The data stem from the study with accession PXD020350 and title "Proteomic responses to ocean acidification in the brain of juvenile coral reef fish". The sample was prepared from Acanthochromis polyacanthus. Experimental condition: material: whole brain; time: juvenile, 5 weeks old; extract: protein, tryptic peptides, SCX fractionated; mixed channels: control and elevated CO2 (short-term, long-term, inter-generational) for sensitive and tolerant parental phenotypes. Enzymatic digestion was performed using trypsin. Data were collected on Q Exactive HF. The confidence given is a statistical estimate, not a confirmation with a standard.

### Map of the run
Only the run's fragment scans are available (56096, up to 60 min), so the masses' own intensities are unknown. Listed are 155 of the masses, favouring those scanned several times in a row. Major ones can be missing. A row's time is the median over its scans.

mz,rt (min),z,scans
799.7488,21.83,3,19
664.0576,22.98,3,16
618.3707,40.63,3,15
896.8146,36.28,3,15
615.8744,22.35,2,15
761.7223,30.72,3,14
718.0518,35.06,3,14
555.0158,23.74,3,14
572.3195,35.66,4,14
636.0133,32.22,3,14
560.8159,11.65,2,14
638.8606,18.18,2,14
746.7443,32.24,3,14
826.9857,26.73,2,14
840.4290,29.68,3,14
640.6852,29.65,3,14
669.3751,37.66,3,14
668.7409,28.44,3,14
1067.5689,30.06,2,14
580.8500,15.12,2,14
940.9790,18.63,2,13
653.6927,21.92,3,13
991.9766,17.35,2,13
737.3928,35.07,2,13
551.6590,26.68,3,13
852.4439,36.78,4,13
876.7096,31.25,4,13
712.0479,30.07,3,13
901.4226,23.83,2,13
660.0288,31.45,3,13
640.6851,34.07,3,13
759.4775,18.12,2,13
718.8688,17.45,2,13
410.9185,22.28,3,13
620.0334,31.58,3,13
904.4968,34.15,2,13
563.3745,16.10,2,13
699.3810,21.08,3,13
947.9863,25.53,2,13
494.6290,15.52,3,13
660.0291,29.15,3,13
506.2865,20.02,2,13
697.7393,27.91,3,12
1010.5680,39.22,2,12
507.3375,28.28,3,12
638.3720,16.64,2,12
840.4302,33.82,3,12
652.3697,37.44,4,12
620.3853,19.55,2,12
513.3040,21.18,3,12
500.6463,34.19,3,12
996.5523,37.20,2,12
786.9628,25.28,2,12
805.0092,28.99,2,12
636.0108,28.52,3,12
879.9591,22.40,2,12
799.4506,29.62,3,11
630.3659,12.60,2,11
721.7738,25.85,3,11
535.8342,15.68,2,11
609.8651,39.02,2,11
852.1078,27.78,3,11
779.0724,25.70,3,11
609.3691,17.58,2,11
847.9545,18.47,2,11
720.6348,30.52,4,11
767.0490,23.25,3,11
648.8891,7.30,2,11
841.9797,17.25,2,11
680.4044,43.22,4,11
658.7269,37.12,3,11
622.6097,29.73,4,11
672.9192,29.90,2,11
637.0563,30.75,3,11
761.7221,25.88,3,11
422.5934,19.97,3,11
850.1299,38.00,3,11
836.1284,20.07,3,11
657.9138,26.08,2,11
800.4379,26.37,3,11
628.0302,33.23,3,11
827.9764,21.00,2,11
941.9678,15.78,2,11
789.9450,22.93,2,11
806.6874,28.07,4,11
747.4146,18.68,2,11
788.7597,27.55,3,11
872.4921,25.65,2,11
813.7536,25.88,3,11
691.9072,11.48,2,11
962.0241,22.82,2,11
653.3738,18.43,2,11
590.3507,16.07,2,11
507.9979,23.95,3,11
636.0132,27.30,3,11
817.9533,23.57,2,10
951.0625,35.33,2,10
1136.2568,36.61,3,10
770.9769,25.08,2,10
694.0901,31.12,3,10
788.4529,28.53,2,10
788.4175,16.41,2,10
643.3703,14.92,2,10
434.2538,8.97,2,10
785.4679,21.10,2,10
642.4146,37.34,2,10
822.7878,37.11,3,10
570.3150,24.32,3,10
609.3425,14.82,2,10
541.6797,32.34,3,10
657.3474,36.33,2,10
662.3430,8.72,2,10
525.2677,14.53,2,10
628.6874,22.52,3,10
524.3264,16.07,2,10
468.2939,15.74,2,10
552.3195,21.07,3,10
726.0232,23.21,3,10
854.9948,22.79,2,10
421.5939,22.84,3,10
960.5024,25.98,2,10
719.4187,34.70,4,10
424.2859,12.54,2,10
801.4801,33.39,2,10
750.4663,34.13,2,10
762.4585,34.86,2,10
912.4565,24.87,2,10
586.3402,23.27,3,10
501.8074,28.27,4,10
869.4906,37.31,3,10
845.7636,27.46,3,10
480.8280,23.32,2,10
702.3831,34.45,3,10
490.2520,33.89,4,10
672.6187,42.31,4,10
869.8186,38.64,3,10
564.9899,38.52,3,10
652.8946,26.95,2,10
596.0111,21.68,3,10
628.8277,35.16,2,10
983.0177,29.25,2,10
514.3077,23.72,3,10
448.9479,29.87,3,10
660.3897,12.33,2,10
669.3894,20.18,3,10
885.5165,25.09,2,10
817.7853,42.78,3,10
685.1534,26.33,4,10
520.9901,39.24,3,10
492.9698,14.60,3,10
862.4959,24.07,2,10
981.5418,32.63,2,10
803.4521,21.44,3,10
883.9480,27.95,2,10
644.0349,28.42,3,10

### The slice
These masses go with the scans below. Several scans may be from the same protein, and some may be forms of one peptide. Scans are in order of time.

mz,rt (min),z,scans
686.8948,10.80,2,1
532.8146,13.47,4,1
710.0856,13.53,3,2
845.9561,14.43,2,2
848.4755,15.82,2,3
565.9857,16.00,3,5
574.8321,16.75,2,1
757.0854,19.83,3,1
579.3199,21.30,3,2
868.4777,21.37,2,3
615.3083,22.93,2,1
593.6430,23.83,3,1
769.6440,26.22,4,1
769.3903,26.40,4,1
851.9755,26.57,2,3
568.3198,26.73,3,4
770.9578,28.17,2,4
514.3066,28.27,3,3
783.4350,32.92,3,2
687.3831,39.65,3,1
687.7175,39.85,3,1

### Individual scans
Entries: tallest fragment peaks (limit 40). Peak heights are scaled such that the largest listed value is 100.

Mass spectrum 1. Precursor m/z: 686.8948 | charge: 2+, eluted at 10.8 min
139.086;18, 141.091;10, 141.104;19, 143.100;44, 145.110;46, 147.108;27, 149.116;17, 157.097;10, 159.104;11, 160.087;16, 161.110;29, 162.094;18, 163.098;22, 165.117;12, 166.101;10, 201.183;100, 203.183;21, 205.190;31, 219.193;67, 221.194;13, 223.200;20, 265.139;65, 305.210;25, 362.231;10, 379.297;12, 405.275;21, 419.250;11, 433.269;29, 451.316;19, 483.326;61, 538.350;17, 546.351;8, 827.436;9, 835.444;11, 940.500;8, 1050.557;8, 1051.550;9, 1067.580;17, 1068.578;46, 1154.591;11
Peaks accounted for:
305.21  whole tag
405.28  a1
433.27  b1
451.32  y1
538.35  y2
546.35  b2
827.44  y5
835.44  b5
Peptide call: [iTRAQ8plex]-QLSSDSK[iTRAQ8plex], probability 0.30 or [iTRAQ8plex]-GYGQGPGK[iTRAQ8plex] picked at isotope +1, probability 0.20 or none of these, probability 0.50

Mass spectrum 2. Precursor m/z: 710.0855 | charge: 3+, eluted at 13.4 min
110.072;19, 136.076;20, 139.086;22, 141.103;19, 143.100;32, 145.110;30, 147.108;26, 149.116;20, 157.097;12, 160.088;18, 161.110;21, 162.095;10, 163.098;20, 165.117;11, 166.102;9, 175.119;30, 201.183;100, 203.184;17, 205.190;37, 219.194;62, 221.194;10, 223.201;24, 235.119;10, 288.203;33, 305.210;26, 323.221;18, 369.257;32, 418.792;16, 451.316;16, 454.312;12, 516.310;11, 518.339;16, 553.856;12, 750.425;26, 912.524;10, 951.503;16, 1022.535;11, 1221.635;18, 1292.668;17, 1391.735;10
Peaks accounted for:
110.07  imm(H)
175.12  y1
288.20  y2
305.21  whole tag
369.26  b1++
418.79  b2++
454.31  b3++
516.31  y4
518.34  b5++
553.86  b6++
750.43  y6
912.52  b13-NH3++
951.50  y8
1022.54  y9
1221.64  y12
1292.67  y13
1391.74  y14
Peptide call: [iTRAQ8plex]-K[iTRAQ8plex]VAGAAASNPHVEIR, probability 0.99
Source protein: Cellular retinoic acid-binding protein 1 (A0A3Q1HQX7)

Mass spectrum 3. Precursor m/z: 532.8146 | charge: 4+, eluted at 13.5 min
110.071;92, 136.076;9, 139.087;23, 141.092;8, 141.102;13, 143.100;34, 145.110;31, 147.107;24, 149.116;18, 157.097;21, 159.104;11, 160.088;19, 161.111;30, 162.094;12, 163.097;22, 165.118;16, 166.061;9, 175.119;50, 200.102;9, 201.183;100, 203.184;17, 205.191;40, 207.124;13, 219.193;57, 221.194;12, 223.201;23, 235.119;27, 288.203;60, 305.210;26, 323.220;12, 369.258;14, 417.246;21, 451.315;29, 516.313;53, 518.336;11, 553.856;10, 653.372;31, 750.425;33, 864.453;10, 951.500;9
Same neutral mass as scan 2, at another charge and at about the same time. Shared peaks include scan 2's b1++, b6++, y1, y2, y4, y6 and y8.
Peaks accounted for:
110.07  imm(H)
175.12  y1
200.10  int. AGA
288.20  y2
305.21  whole tag
369.26  b1++
417.25  y3
516.31  y4
553.86  b6++
653.37  y5
750.43  y6
951.50  y8
Peptide call: [iTRAQ8plex]-K[iTRAQ8plex]VAGAAASNPHVEIR, probability 0.99
Source protein: Cellular retinoic acid-binding protein 1 (A0A3Q1HQX7)

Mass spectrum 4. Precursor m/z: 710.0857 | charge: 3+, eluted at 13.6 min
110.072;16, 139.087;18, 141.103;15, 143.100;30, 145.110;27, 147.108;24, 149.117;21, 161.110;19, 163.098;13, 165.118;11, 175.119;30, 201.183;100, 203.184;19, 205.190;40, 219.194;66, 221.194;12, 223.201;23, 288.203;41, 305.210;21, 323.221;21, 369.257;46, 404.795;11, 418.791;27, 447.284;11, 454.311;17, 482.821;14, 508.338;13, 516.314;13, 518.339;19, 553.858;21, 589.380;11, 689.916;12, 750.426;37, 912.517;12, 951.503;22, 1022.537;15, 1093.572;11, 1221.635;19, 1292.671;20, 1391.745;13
Same precursor as scan 2 and at about the same time. The peaks in common include that scan's y2, y4, y6, y8, y9, y12, y13 and y14.
Peaks accounted for:
110.07  imm(H)
175.12  y1
288.20  y2
305.21  whole tag
369.26  b1++
418.79  b2++
454.31  b3++
482.82  b4++
516.31  y4
518.34  b5++
553.86  b6++
589.38  b7++
689.92  b9++
750.43  y6
912.52  b13-NH3++
951.50  y8
1022.54  y9
1093.57  y10
1221.64  y12
1292.67  y13
1391.75  y14
Peptide call: [iTRAQ8plex]-K[iTRAQ8plex]VAGAAASNPHVEIR, probability 0.99
Source protein: Cellular retinoic acid-binding protein 1 (A0A3Q1HQX7)

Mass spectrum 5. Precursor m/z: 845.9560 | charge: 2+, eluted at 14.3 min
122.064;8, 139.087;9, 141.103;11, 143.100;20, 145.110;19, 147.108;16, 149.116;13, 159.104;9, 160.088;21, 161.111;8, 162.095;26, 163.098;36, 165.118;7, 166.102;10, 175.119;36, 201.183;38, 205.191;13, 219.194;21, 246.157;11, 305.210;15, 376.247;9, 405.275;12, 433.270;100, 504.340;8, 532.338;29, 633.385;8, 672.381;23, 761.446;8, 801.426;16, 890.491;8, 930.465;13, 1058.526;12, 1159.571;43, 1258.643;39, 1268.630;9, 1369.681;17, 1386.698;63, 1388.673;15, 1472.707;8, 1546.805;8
Peaks accounted for:
175.12  y1
246.16  y2
305.21  whole tag
405.28  a1
433.27  b1
504.34  a2
532.34  b2
633.39  b3
672.38  y6
761.45  b4
801.43  y7
890.49  b5
930.47  y8
1058.53  y9
1159.57  y10
1258.64  y11
Peptide call: [iTRAQ8plex]-QVTQEEGQQLAR, probability 0.99
Source protein: RAS related 2 (A0A3Q1F5T7)

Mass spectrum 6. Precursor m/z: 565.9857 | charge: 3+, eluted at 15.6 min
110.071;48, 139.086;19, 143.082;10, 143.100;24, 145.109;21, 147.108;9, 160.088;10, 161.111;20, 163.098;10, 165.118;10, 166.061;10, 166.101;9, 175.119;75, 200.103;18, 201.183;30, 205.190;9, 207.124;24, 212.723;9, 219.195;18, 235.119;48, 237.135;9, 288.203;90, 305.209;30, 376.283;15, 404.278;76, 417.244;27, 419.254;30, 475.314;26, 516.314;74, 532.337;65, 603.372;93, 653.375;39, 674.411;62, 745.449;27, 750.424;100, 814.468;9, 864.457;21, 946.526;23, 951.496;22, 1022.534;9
Relative to scan 3, the neutral mass is about 432.29 Da lighter. Shared peaks include that scan's y1, y2, y3, y4, y5, y6 and y8.
Peaks accounted for:
110.07  imm(H)
143.08  int. AA
175.12  y1
200.10  int. AGA
207.12  int. PH-CO
235.12  int. PH
237.14  int. HV
288.20  y2
305.21  whole tag
376.28  a1
404.28  b1
417.24  y3
475.31  b2
516.31  y4
532.34  b3
603.37  b4
653.38  y5
674.41  b5
745.45  b6
750.42  y6
814.47  b7-H2O
864.46  y7
946.53  b8
951.50  y8
1022.53  y9
Peptide call: [iTRAQ8plex]-VAGAAASNPHVEIR, probability 0.99
Source protein: Cellular retinoic acid-binding protein 1 (A0A3Q1HQX7)

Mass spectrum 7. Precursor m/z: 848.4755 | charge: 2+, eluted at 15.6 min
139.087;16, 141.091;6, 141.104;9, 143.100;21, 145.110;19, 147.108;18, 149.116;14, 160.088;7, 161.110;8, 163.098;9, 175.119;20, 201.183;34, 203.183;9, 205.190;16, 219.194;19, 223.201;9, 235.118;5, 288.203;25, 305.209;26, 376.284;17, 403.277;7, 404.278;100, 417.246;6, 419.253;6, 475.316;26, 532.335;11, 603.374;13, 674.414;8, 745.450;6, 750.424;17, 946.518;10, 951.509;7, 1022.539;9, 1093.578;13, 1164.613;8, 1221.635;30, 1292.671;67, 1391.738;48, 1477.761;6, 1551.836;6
Same neutral mass as scan 6, at another charge and at about the same time. Shared peaks include scan 6's b6, b8, y1, y2, y3, y6, y8 and y9.
Peaks accounted for:
175.12  y1
235.12  int. PH
288.20  y2
376.28  a1
404.28  b1
417.25  y3
475.32  b2
532.34  b3
603.37  b4
674.41  b5
745.45  b6
750.42  y6
946.52  b8
951.51  y8
1022.54  y9
1093.58  y10
1164.61  y11
1221.64  y12
1292.67  y13
1391.74  b12-NH3
Peptide call: [iTRAQ8plex]-VAGAAASNPHVEIR, probability 0.99
Source protein: Cellular retinoic acid-binding protein 1 (A0A3Q1HQX7)

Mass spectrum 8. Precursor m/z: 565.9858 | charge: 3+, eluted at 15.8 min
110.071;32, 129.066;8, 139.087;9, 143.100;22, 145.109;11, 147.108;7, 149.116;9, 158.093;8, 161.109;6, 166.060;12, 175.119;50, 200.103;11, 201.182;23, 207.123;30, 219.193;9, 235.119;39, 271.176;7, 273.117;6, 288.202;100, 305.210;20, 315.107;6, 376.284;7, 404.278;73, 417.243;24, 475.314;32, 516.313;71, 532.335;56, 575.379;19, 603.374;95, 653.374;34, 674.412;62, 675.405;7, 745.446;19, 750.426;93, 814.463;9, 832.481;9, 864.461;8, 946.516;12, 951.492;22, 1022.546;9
The same precursor as scan 6 and at about the same time. Shared peaks include scan 6's y2, y3, y4, y5, y6, y7, y8 and y9.
Peaks accounted for:
110.07  imm(H)
129.07  int. AG
158.09  y1-NH3
175.12  y1
200.10  int. AGA
207.12  int. PH-CO
235.12  int. PH
271.18  y2-NH3
273.12  int. ASN
288.20  y2
305.21  whole tag
376.28  a1
404.28  b1
417.24  y3
475.31  b2
516.31  y4
532.34  b3
575.38  a4
603.37  b4
653.37  y5
674.41  b5
745.45  b6
750.43  y6
814.46  b7-H2O
832.48  b7
864.46  y7
946.52  b8
951.49  y8
1022.55  y9
Peptide call: [iTRAQ8plex]-VAGAAASNPHVEIR, probability 0.99
Source protein: Cellular retinoic acid-binding protein 1 (A0A3Q1HQX7)

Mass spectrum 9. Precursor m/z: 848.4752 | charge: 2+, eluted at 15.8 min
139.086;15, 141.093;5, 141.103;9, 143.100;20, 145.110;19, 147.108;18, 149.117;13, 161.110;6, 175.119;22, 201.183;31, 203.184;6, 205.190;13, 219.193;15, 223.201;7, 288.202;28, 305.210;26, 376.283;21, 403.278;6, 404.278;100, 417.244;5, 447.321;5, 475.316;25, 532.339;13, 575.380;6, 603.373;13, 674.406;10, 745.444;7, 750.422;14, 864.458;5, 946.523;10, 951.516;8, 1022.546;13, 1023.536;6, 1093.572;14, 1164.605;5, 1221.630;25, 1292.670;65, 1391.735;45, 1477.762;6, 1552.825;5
Same neutral mass as scan 8, at another charge and at about the same time. The peaks in common include scan 8's b6, b8, y1, y2, y3, y6, y7 and y9.
Peaks accounted for:
175.12  y1
288.20  y2
305.21  whole tag
376.28  a1
404.28  b1
417.24  y3
447.32  a2
475.32  b2
532.34  b3
575.38  a4
603.37  b4
674.41  b5
745.44  b6
750.42  y6
864.46  y7
946.52  b8
1022.55  y9
1093.57  y10
1164.61  y11
1221.63  y12
1292.67  y13
1391.74  b12-NH3
Peptide call: [iTRAQ8plex]-VAGAAASNPHVEIR, probability 0.99
Source protein: Cellular retinoic acid-binding protein 1 (A0A3Q1HQX7)

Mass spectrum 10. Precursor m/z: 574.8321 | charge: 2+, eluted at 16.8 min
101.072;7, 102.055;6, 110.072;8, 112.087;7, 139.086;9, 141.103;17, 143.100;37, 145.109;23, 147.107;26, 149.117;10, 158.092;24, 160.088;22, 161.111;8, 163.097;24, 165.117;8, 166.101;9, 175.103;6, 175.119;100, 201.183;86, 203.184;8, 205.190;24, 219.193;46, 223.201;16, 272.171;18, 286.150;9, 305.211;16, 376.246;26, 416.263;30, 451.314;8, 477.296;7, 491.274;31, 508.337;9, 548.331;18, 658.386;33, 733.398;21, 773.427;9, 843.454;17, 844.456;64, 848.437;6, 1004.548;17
Peaks accounted for:
101.07  imm(Q)
102.06  imm(E)
112.09  imm(R-NH3)
158.09  y1-NH3
175.12  y1
286.15  y2-NH3
305.21  whole tag
376.25  b1
416.26  y3
491.27  b2
658.39  y5
733.40  b4
773.43  y6
Peptide call: [iTRAQ8plex]-ADLELQR, probability 0.85 or none of these, probability 0.15
Source protein: RAS related 2 (A0A3Q1F5T7)

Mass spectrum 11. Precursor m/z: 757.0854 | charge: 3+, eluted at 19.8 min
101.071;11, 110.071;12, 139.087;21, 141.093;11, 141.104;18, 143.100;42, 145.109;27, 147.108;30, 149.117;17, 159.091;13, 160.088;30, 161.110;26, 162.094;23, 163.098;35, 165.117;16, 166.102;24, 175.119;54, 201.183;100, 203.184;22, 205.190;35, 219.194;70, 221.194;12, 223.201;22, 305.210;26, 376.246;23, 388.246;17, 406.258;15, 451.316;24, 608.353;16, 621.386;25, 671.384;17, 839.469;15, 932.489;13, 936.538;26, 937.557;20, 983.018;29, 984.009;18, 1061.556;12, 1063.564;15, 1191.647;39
Peaks accounted for:
101.07  imm(Q)
159.09  imm(W)
175.12  y1
305.21  whole tag
406.26  b1
608.35  b3
671.38  y6
839.47  y8
932.49  y17++
936.54  y9
1061.56  b6-NH3
1191.65  y12
Peptide call: [iTRAQ8plex]-TTTWQRPTGPPAPQGLTR, probability 0.90
Source protein: HECT-type E3 ubiquitin transferase (A0A3Q1F3N3)

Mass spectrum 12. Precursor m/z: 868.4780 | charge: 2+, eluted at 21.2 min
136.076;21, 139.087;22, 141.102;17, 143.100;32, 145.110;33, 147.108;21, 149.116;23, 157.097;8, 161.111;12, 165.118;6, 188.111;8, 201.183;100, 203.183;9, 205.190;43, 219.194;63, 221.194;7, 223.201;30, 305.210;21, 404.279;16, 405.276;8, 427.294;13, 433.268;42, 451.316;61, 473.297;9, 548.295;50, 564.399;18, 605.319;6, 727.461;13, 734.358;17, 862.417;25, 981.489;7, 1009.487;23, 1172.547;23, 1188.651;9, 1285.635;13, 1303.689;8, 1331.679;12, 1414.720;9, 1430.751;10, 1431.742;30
Peaks accounted for:
136.08  imm(Y)
305.21  whole tag
405.28  a1
433.27  b1
451.32  y1
548.30  b2
564.40  y2
605.32  b3
727.46  y3
734.36  b4
862.42  b5
981.49  a6
1009.49  b6
1172.55  b7
1188.65  y7
1285.64  b8
1303.69  y8
Peptide call: [iTRAQ8plex]-QDGEQFYIK[iTRAQ8plex], probability 0.99
Source protein: Cellular retinoic acid-binding protein 1 (A0A3Q1HQX7)

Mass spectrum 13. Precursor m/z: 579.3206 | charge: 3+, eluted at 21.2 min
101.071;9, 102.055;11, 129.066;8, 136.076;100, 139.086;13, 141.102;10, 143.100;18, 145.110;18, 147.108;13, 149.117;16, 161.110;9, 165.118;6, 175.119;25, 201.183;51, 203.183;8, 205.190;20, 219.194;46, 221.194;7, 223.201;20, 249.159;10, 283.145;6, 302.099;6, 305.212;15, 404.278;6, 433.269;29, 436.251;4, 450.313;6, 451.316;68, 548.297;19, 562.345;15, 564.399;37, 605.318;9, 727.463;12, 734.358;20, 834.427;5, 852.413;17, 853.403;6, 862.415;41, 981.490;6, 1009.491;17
Same neutral mass as scan 12, at another charge and at about the same time. The peaks in common include that scan's b2, b3, b4, b5, b6, y1, y2 and y3.
Peaks accounted for:
101.07  imm(Q)
102.06  imm(E)
136.08  imm(Y)
302.10  int. DGE
305.21  whole tag
433.27  b1
451.32  y1
548.30  b2
564.40  y2
605.32  b3
727.46  y3
734.36  b4
834.43  a5
862.42  b5
981.49  a6
1009.49  b6
Peptide call: [iTRAQ8plex]-QDGEQFYIK[iTRAQ8plex], probability 0.99
Source protein: Cellular retinoic acid-binding protein 1 (A0A3Q1HQX7)

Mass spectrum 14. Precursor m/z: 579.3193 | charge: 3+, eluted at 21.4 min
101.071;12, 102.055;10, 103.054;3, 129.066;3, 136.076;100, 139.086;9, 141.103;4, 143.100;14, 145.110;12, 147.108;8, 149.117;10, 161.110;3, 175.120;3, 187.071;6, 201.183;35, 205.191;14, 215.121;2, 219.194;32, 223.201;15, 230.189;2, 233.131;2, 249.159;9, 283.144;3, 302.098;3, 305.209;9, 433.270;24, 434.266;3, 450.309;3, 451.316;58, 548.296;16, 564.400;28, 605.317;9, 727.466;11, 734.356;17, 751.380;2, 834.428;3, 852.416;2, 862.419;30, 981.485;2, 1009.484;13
Same precursor as scan 13 and at about the same time. The peaks in common include scan 13's b2, b3, b4, b5, b6, y1, y2 and y3.
Peaks accounted for:
101.07  imm(Q)
102.06  imm(E)
136.08  imm(Y)
187.07  int. GE
302.10  int. DGE
305.21  whole tag
433.27  b1
451.32  y1
548.30  b2
564.40  y2
605.32  b3
727.47  y3
734.36  b4
834.43  a5
862.42  b5
981.49  a6
1009.48  b6
Peptide call: [iTRAQ8plex]-QDGEQFYIK[iTRAQ8plex], probability 0.99
Source protein: Cellular retinoic acid-binding protein 1 (A0A3Q1HQX7)

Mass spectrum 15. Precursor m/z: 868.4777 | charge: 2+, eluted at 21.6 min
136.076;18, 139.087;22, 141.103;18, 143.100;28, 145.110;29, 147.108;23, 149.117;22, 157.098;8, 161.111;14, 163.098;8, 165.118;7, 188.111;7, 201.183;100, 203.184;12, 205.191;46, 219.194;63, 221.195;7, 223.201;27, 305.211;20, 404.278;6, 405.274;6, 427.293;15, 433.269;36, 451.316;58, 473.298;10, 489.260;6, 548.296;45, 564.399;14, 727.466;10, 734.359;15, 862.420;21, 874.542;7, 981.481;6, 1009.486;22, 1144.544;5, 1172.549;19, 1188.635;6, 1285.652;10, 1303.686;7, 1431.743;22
The same precursor as scan 12 and at about the same time. The peaks in common include scan 12's b4, b5, b6, b7, y1, y2, y3 and y8.
Peaks accounted for:
136.08  imm(Y)
305.21  whole tag
405.27  a1
433.27  b1
451.32  y1
548.30  b2
564.40  y2
727.47  y3
734.36  b4
862.42  b5
874.54  y4
1009.49  b6
1172.55  b7
1303.69  y8
Peptide call: [iTRAQ8plex]-QDGEQFYIK[iTRAQ8plex], probability 0.99
Source protein: Cellular retinoic acid-binding protein 1 (A0A3Q1HQX7)

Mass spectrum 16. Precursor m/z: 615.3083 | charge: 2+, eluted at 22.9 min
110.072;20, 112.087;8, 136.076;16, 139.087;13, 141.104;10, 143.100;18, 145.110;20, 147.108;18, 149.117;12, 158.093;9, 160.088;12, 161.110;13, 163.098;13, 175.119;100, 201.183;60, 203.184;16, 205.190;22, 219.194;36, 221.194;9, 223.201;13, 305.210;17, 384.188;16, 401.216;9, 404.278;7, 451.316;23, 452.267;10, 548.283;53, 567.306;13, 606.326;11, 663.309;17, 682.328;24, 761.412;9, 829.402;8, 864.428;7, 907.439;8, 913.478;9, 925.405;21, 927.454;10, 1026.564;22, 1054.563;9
Peaks accounted for:
112.09  imm(R-NH3)
158.09  y1-NH3
175.12  y1
305.21  whole tag
384.19  y3-NH3
401.22  y3
548.28  y4
567.31  b2
663.31  y5
682.33  b3
829.40  b4
Peptide call: [iTRAQ8plex]-FDDFPER, probability 0.95
Source protein: Aquaporin 1a (Colton blood group), tandem duplicate 1 (A0A3Q1F4L8)

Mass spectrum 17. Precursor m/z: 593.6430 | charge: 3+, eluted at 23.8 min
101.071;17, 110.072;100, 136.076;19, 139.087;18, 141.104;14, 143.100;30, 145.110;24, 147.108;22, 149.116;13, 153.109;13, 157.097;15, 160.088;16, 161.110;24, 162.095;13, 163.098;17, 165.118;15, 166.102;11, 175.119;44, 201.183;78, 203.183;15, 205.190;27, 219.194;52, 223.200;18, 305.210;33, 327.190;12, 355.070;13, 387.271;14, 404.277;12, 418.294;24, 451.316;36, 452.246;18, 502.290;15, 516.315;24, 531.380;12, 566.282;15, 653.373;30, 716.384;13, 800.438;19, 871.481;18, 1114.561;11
Peaks accounted for:
101.07  imm(Q)
110.07  imm(H)
175.12  y1
305.21  whole tag
327.19  y5++
387.27  y3
452.25  b1
502.29  b2-CH4SO
516.32  y4
566.28  b2
653.37  y5
716.38  b4-CH4SO
800.44  y6
871.48  y7
1114.56  y9
Peptide call: [iTRAQ8plex]-M[Oxidation]NVDQAFHELVR, probability 0.99
Source protein: RAS related 2 (A0A3Q1F5T7)

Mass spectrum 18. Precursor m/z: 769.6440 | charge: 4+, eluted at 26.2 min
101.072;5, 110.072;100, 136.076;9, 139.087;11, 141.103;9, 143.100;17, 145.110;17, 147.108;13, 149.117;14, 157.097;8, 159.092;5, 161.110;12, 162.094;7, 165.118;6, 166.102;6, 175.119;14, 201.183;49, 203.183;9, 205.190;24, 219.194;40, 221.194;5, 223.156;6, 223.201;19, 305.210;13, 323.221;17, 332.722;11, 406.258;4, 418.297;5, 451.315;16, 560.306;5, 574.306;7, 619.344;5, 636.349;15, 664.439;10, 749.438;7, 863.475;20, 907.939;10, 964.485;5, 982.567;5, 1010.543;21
Peaks accounted for:
110.07  imm(H)
305.21  whole tag
332.72  y3++
406.26  b1
451.32  y1
574.31  b7++
619.34  y8++
636.35  b3
664.44  y3
749.44  b4
863.48  b5
907.94  y13++
964.49  y14++
1010.54  b6
Peptide call: [iTRAQ8plex]-TTEINFHIGEEFDEETVDGRK[iTRAQ8plex] picked at isotope +1, probability 0.99
Source protein: Cellular retinoic acid-binding protein 1 (A0A3Q1HQX7)

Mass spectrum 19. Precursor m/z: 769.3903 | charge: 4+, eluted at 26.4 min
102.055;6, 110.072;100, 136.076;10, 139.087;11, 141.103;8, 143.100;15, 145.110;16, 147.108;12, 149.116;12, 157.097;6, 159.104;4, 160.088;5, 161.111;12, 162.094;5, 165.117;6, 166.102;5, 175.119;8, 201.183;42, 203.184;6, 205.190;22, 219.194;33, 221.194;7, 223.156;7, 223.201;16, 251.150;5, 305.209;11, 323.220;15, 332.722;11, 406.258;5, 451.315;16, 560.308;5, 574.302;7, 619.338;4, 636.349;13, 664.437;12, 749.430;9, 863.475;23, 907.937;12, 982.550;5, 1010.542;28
Peaks accounted for:
102.06  imm(E)
110.07  imm(H)
223.16  int. HI-CO
251.15  int. HI
305.21  whole tag
332.72  y3++
406.26  b1
451.32  y1
574.30  b7++
619.34  y8++
636.35  b3
664.44  y3
749.43  b4
863.48  b5
907.94  y13++
982.55  a6
1010.54  b6
Peptide call: [iTRAQ8plex]-TTEINFHIGEEFDEETVDGRK[iTRAQ8plex], probability 0.99
Source protein: Cellular retinoic acid-binding protein 1 (A0A3Q1HQX7)

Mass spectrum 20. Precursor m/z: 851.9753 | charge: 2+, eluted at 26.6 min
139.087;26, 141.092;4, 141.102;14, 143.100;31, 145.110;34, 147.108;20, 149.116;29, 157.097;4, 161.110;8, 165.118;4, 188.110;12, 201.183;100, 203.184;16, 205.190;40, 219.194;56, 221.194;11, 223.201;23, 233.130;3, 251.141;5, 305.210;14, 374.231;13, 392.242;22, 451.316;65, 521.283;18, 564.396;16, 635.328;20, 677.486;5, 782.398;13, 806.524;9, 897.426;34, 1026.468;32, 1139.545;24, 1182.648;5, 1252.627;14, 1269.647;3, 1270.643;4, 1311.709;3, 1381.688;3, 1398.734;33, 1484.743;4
Peaks accounted for:
305.21  whole tag
392.24  b1
451.32  y1
521.28  b2
564.40  y2
635.33  b3
677.49  y3
782.40  b4
806.52  y4
897.43  b5
1026.47  b6
1139.55  b7
1182.65  y7
1252.63  b8
1311.71  y8
Peptide call: [iTRAQ8plex]-SENFDELLK[iTRAQ8plex], probability 0.99
Source protein: Cellular retinoic acid-binding protein 1 (A0A3Q1HQX7)

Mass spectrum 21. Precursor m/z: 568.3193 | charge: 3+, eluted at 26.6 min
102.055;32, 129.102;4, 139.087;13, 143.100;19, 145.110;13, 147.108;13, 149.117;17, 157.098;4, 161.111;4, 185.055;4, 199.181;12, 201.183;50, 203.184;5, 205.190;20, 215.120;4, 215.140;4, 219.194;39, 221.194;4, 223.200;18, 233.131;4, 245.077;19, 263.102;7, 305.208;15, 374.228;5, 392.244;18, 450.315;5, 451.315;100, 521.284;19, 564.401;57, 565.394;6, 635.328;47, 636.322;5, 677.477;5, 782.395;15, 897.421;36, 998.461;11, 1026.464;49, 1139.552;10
Same neutral mass as scan 20, in a different charge state and at about the same time. Shared peaks include that scan's b3, b4, b5, b6, b7, y1, y2 and y3.
Peaks accounted for:
102.06  imm(E)
245.08  int. DE
263.10  int. FD
392.24  b1
451.32  y1
521.28  b2
564.40  y2
635.33  b3
677.48  y3
782.40  b4
897.42  b5
1026.46  b6
1139.55  b7
Peptide call: [iTRAQ8plex]-SENFDELLK[iTRAQ8plex], probability 0.99
Source protein: Cellular retinoic acid-binding protein 1 (A0A3Q1HQX7)

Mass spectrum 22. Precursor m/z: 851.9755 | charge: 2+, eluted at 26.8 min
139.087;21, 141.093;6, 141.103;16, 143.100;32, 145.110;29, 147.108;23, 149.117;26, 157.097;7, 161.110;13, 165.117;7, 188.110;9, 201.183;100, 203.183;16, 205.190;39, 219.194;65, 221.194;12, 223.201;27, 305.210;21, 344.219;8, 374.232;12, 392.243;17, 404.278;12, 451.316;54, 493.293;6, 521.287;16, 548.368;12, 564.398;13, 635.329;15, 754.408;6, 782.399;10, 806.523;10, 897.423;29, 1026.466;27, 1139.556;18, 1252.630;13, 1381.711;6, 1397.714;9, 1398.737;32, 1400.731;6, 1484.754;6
Same neutral mass as scan 21, at another charge and at about the same time. Shared peaks include scan 21's b2, b3, b4, b5, b6, b7, y1 and y2.
Peaks accounted for:
305.21  whole tag
392.24  b1
451.32  y1
493.29  a2
521.29  b2
564.40  y2
635.33  b3
782.40  b4
806.52  y4
897.42  b5
1026.47  b6
1139.56  b7
1252.63  b8
Peptide call: [iTRAQ8plex]-SENFDELLK[iTRAQ8plex], probability 0.99
Source protein: Cellular retinoic acid-binding protein 1 (A0A3Q1HQX7)

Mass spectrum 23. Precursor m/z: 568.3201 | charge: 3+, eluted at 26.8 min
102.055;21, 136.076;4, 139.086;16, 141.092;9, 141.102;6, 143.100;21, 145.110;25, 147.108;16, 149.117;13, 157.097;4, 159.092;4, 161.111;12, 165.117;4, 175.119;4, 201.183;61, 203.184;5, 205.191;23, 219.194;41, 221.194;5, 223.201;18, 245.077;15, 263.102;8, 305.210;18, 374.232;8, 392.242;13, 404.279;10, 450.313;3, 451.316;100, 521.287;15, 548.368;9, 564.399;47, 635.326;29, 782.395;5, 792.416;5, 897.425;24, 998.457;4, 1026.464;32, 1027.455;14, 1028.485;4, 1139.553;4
The same neutral mass as scan 22, in a different charge state and at about the same time. Shared peaks include scan 22's b2, b3, b4, b5, b6, b7, y1 and y2.
Peaks accounted for:
102.06  imm(E)
305.21  whole tag
392.24  b1
451.32  y1
521.29  b2
564.40  y2
635.33  b3
782.40  b4
897.43  b5
1026.46  b6
1139.55  b7
Peptide call: [iTRAQ8plex]-SENFDELLK[iTRAQ8plex], probability 0.99
Source protein: Cellular retinoic acid-binding protein 1 (A0A3Q1HQX7)

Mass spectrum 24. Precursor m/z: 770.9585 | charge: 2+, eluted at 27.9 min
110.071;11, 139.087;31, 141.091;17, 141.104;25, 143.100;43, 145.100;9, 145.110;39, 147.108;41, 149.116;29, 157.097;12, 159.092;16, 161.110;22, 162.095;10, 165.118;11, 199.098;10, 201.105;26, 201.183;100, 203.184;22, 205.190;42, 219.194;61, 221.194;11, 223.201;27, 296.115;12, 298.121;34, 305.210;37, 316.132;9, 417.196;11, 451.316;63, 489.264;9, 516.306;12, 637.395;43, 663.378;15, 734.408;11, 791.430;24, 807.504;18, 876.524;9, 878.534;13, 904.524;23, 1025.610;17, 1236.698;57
Peaks accounted for:
159.09  imm(W)
305.21  whole tag
451.32  y1
516.31  b2
637.40  y2
663.38  b3
734.41  b4
791.43  b5
807.50  y4
876.52  a6
878.53  y5
904.52  b6
1025.61  y6
Peptide call: [iTRAQ8plex]-PNFAGIWK[iTRAQ8plex], probability 0.99
Source protein: Cellular retinoic acid-binding protein 1 (A0A3Q1HQX7)

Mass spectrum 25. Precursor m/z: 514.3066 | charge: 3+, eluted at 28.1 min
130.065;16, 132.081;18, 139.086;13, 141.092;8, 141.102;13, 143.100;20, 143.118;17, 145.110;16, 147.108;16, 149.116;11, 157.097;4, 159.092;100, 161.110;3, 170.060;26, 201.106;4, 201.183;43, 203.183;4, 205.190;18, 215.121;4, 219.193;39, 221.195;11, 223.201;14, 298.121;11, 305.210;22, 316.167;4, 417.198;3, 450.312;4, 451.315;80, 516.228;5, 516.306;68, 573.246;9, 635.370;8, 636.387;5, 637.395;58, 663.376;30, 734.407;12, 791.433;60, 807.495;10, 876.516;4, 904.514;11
The same neutral mass as scan 24, in a different charge state and at about the same time. Shared peaks include that scan's b2, b3, b4, b5, b6, y1, y2 and y4.
Peaks accounted for:
159.09  imm(W)
305.21  whole tag
451.32  y1
516.31  b2
635.37  a3
637.40  y2
663.38  b3
734.41  b4
791.43  b5
807.50  y4
876.52  a6
904.51  b6
Peptide call: [iTRAQ8plex]-PNFAGIWK[iTRAQ8plex], probability 0.99
Source protein: Cellular retinoic acid-binding protein 1 (A0A3Q1HQX7)

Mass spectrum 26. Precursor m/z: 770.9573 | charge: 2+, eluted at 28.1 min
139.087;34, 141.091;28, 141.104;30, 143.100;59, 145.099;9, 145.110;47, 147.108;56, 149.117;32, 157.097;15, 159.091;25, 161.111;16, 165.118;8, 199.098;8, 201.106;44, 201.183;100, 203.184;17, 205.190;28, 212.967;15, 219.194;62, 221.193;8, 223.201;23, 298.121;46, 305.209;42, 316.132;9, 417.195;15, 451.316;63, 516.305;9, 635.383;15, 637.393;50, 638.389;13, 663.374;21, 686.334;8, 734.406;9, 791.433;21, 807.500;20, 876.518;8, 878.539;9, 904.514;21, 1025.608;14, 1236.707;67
Same neutral mass as scan 25, in a different charge state and at about the same time. Recurring here: scan 25's b2, b3, b4, b5, b6, y1, y2 and y4.
Peaks accounted for:
159.09  imm(W)
305.21  whole tag
451.32  y1
516.31  b2
635.38  a3
637.39  y2
663.37  b3
734.41  b4
791.43  b5
807.50  y4
876.52  a6
878.54  y5
904.51  b6
1025.61  y6
Peptide call: [iTRAQ8plex]-PNFAGIWK[iTRAQ8plex], probability 0.99
Source protein: Cellular retinoic acid-binding protein 1 (A0A3Q1HQX7)

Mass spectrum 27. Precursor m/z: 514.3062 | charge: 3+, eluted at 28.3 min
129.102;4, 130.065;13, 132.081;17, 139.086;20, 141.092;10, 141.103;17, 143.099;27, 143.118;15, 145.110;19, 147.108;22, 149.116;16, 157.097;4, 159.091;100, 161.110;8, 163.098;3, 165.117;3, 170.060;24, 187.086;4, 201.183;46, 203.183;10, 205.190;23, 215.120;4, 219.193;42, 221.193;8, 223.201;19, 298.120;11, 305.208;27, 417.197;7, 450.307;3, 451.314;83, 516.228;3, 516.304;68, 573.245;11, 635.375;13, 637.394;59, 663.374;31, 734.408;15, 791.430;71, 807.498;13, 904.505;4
The same precursor as scan 25 and at about the same time. The peaks in common include that scan's b2, b3, b4, b5, b6, y1, y2 and y4.
Peaks accounted for:
159.09  imm(W)
305.21  whole tag
451.31  y1
516.30  b2
635.38  a3
637.39  y2
663.37  b3
734.41  b4
791.43  b5
807.50  y4
904.51  b6
Peptide call: [iTRAQ8plex]-PNFAGIWK[iTRAQ8plex], probability 0.99
Source protein: Cellular retinoic acid-binding protein 1 (A0A3Q1HQX7)

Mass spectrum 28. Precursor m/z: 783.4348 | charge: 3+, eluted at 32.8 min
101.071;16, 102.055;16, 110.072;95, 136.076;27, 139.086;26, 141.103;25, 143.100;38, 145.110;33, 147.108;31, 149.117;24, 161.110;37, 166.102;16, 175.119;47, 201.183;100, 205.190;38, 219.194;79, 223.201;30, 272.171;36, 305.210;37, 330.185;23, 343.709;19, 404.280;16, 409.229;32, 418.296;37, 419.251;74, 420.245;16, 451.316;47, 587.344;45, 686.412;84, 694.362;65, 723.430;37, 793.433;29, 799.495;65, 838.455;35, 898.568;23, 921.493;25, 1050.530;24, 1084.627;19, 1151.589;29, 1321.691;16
Peaks accounted for:
101.07  imm(Q)
102.06  imm(E)
110.07  imm(H)
175.12  y1
272.17  y2
305.21  whole tag
409.23  y3
419.25  b1
587.34  b3
686.41  b4
694.36  y6
793.43  y7
799.50  b5
898.57  b6
921.49  y8
1050.53  y9
1084.63  b8
1151.59  y10
1321.69  y12
Peptide call: [iTRAQ8plex]-NPAVLVEGLTEQVGVEHPR, probability 0.99
Source protein: HECT-type E3 ubiquitin transferase (A0A3Q1F3N3)

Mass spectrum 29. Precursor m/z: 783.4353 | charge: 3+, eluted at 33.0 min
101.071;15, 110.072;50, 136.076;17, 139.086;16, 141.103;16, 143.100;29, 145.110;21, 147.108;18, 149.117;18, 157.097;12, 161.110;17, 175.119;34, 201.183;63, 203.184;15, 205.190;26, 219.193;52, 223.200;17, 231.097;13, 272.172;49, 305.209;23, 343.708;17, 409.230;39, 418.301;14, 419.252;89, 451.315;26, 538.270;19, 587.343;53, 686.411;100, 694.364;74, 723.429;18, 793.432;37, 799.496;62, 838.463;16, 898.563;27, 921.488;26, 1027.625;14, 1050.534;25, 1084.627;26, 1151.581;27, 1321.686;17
The same precursor as scan 28 and at about the same time. The peaks in common include scan 28's y2, y3, y6, y7, y8, y9, y10 and y12.
Peaks accounted for:
101.07  imm(Q)
110.07  imm(H)
157.10  int. VG
175.12  y1
231.10  int. TE
272.17  y2
409.23  y3
419.25  b1
538.27  y4
587.34  b3
686.41  b4
694.36  y6
793.43  y7
799.50  b5
898.56  b6
921.49  y8
1050.53  y9
1084.63  b8
1151.58  y10
1321.69  y12
Peptide call: [iTRAQ8plex]-NPAVLVEGLTEQVGVEHPR, probability 0.99
Source protein: HECT-type E3 ubiquitin transferase (A0A3Q1F3N3)

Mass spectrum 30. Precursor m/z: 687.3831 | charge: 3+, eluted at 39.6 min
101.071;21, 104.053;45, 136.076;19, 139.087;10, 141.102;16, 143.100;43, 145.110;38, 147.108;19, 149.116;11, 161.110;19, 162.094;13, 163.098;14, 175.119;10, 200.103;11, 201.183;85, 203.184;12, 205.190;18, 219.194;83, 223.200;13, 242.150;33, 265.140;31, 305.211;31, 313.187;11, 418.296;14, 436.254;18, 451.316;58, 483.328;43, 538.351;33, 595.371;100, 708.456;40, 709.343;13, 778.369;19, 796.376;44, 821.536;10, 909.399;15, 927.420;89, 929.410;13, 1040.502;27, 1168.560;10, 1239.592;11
Peaks accounted for:
101.07  imm(Q)
104.05  imm(M)
200.10  int. QA
242.15  int. LQ
305.21  whole tag
313.19  int. LQA
436.25  b1
451.32  y1
538.35  y2
595.37  y3
708.46  y4
709.34  b4
778.37  b5-H2O
796.38  b5
821.54  y5
909.40  b6-H2O
927.42  b6
1040.50  b7
1168.56  b8
1239.59  b9
Peptide call: [iTRAQ8plex]-MSADSMLQALLGSK[iTRAQ8plex], probability 0.99
Source protein: Troponin I2, fast skeletal type (A0A3Q1GBB9)

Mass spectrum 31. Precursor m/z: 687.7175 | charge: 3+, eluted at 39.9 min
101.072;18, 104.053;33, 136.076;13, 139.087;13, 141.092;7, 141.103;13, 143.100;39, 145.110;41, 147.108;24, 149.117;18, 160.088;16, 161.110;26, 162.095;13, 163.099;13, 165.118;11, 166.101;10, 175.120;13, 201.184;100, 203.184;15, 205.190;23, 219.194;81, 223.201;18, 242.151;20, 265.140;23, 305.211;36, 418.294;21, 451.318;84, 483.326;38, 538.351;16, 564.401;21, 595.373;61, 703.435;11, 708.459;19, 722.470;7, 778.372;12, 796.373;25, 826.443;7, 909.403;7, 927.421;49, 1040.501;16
Peaks accounted for:
101.07  imm(Q)
104.05  imm(M)
305.21  whole tag
451.32  y1
538.35  y2
595.37  y3
708.46  y4
778.37  b5-H2O
796.37  b5
909.40  b6-H2O
927.42  b6
1040.50  b7
Peptide call: [iTRAQ8plex]-MSADSMLQALLGSK[iTRAQ8plex] picked at isotope +1, probability 0.95
Source protein: Troponin I2, fast skeletal type (A0A3Q1GBB9)

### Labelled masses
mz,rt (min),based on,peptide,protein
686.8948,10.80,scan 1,[iTRAQ8plex]-QLSSDSK[iTRAQ8plex] (only a guess),-
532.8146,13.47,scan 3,[iTRAQ8plex]-K[iTRAQ8plex]VAGAAASNPHVEIR,Cellular retinoic acid-binding protein 1 (A0A3Q1HQX7)
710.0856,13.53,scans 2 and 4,[iTRAQ8plex]-K[iTRAQ8plex]VAGAAASNPHVEIR,Cellular retinoic acid-binding protein 1 (A0A3Q1HQX7)
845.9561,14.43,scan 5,[iTRAQ8plex]-QVTQEEGQQLAR,RAS related 2 (A0A3Q1F5T7)
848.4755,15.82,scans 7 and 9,[iTRAQ8plex]-VAGAAASNPHVEIR,Cellular retinoic acid-binding protein 1 (A0A3Q1HQX7)
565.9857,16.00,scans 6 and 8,[iTRAQ8plex]-VAGAAASNPHVEIR,Cellular retinoic acid-binding protein 1 (A0A3Q1HQX7)
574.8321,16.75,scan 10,[iTRAQ8plex]-ADLELQR,RAS related 2 (A0A3Q1F5T7)
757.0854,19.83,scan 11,[iTRAQ8plex]-TTTWQRPTGPPAPQGLTR,HECT-type E3 ubiquitin transferase (A0A3Q1F3N3)
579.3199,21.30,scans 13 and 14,[iTRAQ8plex]-QDGEQFYIK[iTRAQ8plex],Cellular retinoic acid-binding protein 1 (A0A3Q1HQX7)
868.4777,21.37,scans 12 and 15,[iTRAQ8plex]-QDGEQFYIK[iTRAQ8plex],Cellular retinoic acid-binding protein 1 (A0A3Q1HQX7)
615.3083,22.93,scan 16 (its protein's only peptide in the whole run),[iTRAQ8plex]-FDDFPER,"Aquaporin 1a (Colton blood group), tandem duplicate 1 (A0A3Q1F4L8) (rests on one peptide)"
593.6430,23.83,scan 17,[iTRAQ8plex]-M[Oxidation]NVDQAFHELVR,RAS related 2 (A0A3Q1F5T7)
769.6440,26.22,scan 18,[iTRAQ8plex]-TTEINFHIGEEFDEETVDGRK[iTRAQ8plex] picked at isotope +1,Cellular retinoic acid-binding protein 1 (A0A3Q1HQX7)
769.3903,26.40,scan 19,[iTRAQ8plex]-TTEINFHIGEEFDEETVDGRK[iTRAQ8plex],Cellular retinoic acid-binding protein 1 (A0A3Q1HQX7)
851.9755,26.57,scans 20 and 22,[iTRAQ8plex]-SENFDELLK[iTRAQ8plex],Cellular retinoic acid-binding protein 1 (A0A3Q1HQX7)
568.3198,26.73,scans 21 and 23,[iTRAQ8plex]-SENFDELLK[iTRAQ8plex],Cellular retinoic acid-binding protein 1 (A0A3Q1HQX7)
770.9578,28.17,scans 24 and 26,[iTRAQ8plex]-PNFAGIWK[iTRAQ8plex],Cellular retinoic acid-binding protein 1 (A0A3Q1HQX7)
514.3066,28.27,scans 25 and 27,[iTRAQ8plex]-PNFAGIWK[iTRAQ8plex],Cellular retinoic acid-binding protein 1 (A0A3Q1HQX7)
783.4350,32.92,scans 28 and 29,[iTRAQ8plex]-NPAVLVEGLTEQVGVEHPR,HECT-type E3 ubiquitin transferase (A0A3Q1F3N3)
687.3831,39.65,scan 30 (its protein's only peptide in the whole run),[iTRAQ8plex]-MSADSMLQALLGSK[iTRAQ8plex],"Troponin I2, fast skeletal type (A0A3Q1GBB9) (rests on one peptide)"
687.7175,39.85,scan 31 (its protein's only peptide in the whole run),[iTRAQ8plex]-MSADSMLQALLGSK[iTRAQ8plex] picked at isotope +1,"Troponin I2, fast skeletal type (A0A3Q1GBB9) (rests on one peptide)"

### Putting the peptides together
- Scans 2, 3, 4, 6, 7, 8, 9, 12, 13, 14, 15, 18, 19, 20, 21, 22, 23, 24, 25, 26 and 27: 6 peptides of Cellular retinoic acid-binding protein 1 (A0A3Q1HQX7). These scans cover residues 2-9, 13-21, 31-54 and 61-81 of its 137 residues.
- Scans 5, 10 and 17: 3 peptides of RAS related 2 (A0A3Q1F5T7). These scans cover residues 127-145 and 160-171 of its 202 residues.
- Scans 11, 28 and 29: 2 peptides of HECT-type E3 ubiquitin transferase (A0A3Q1F3N3). These scans cover residues 190-208 and 789-806 of its 1521 residues.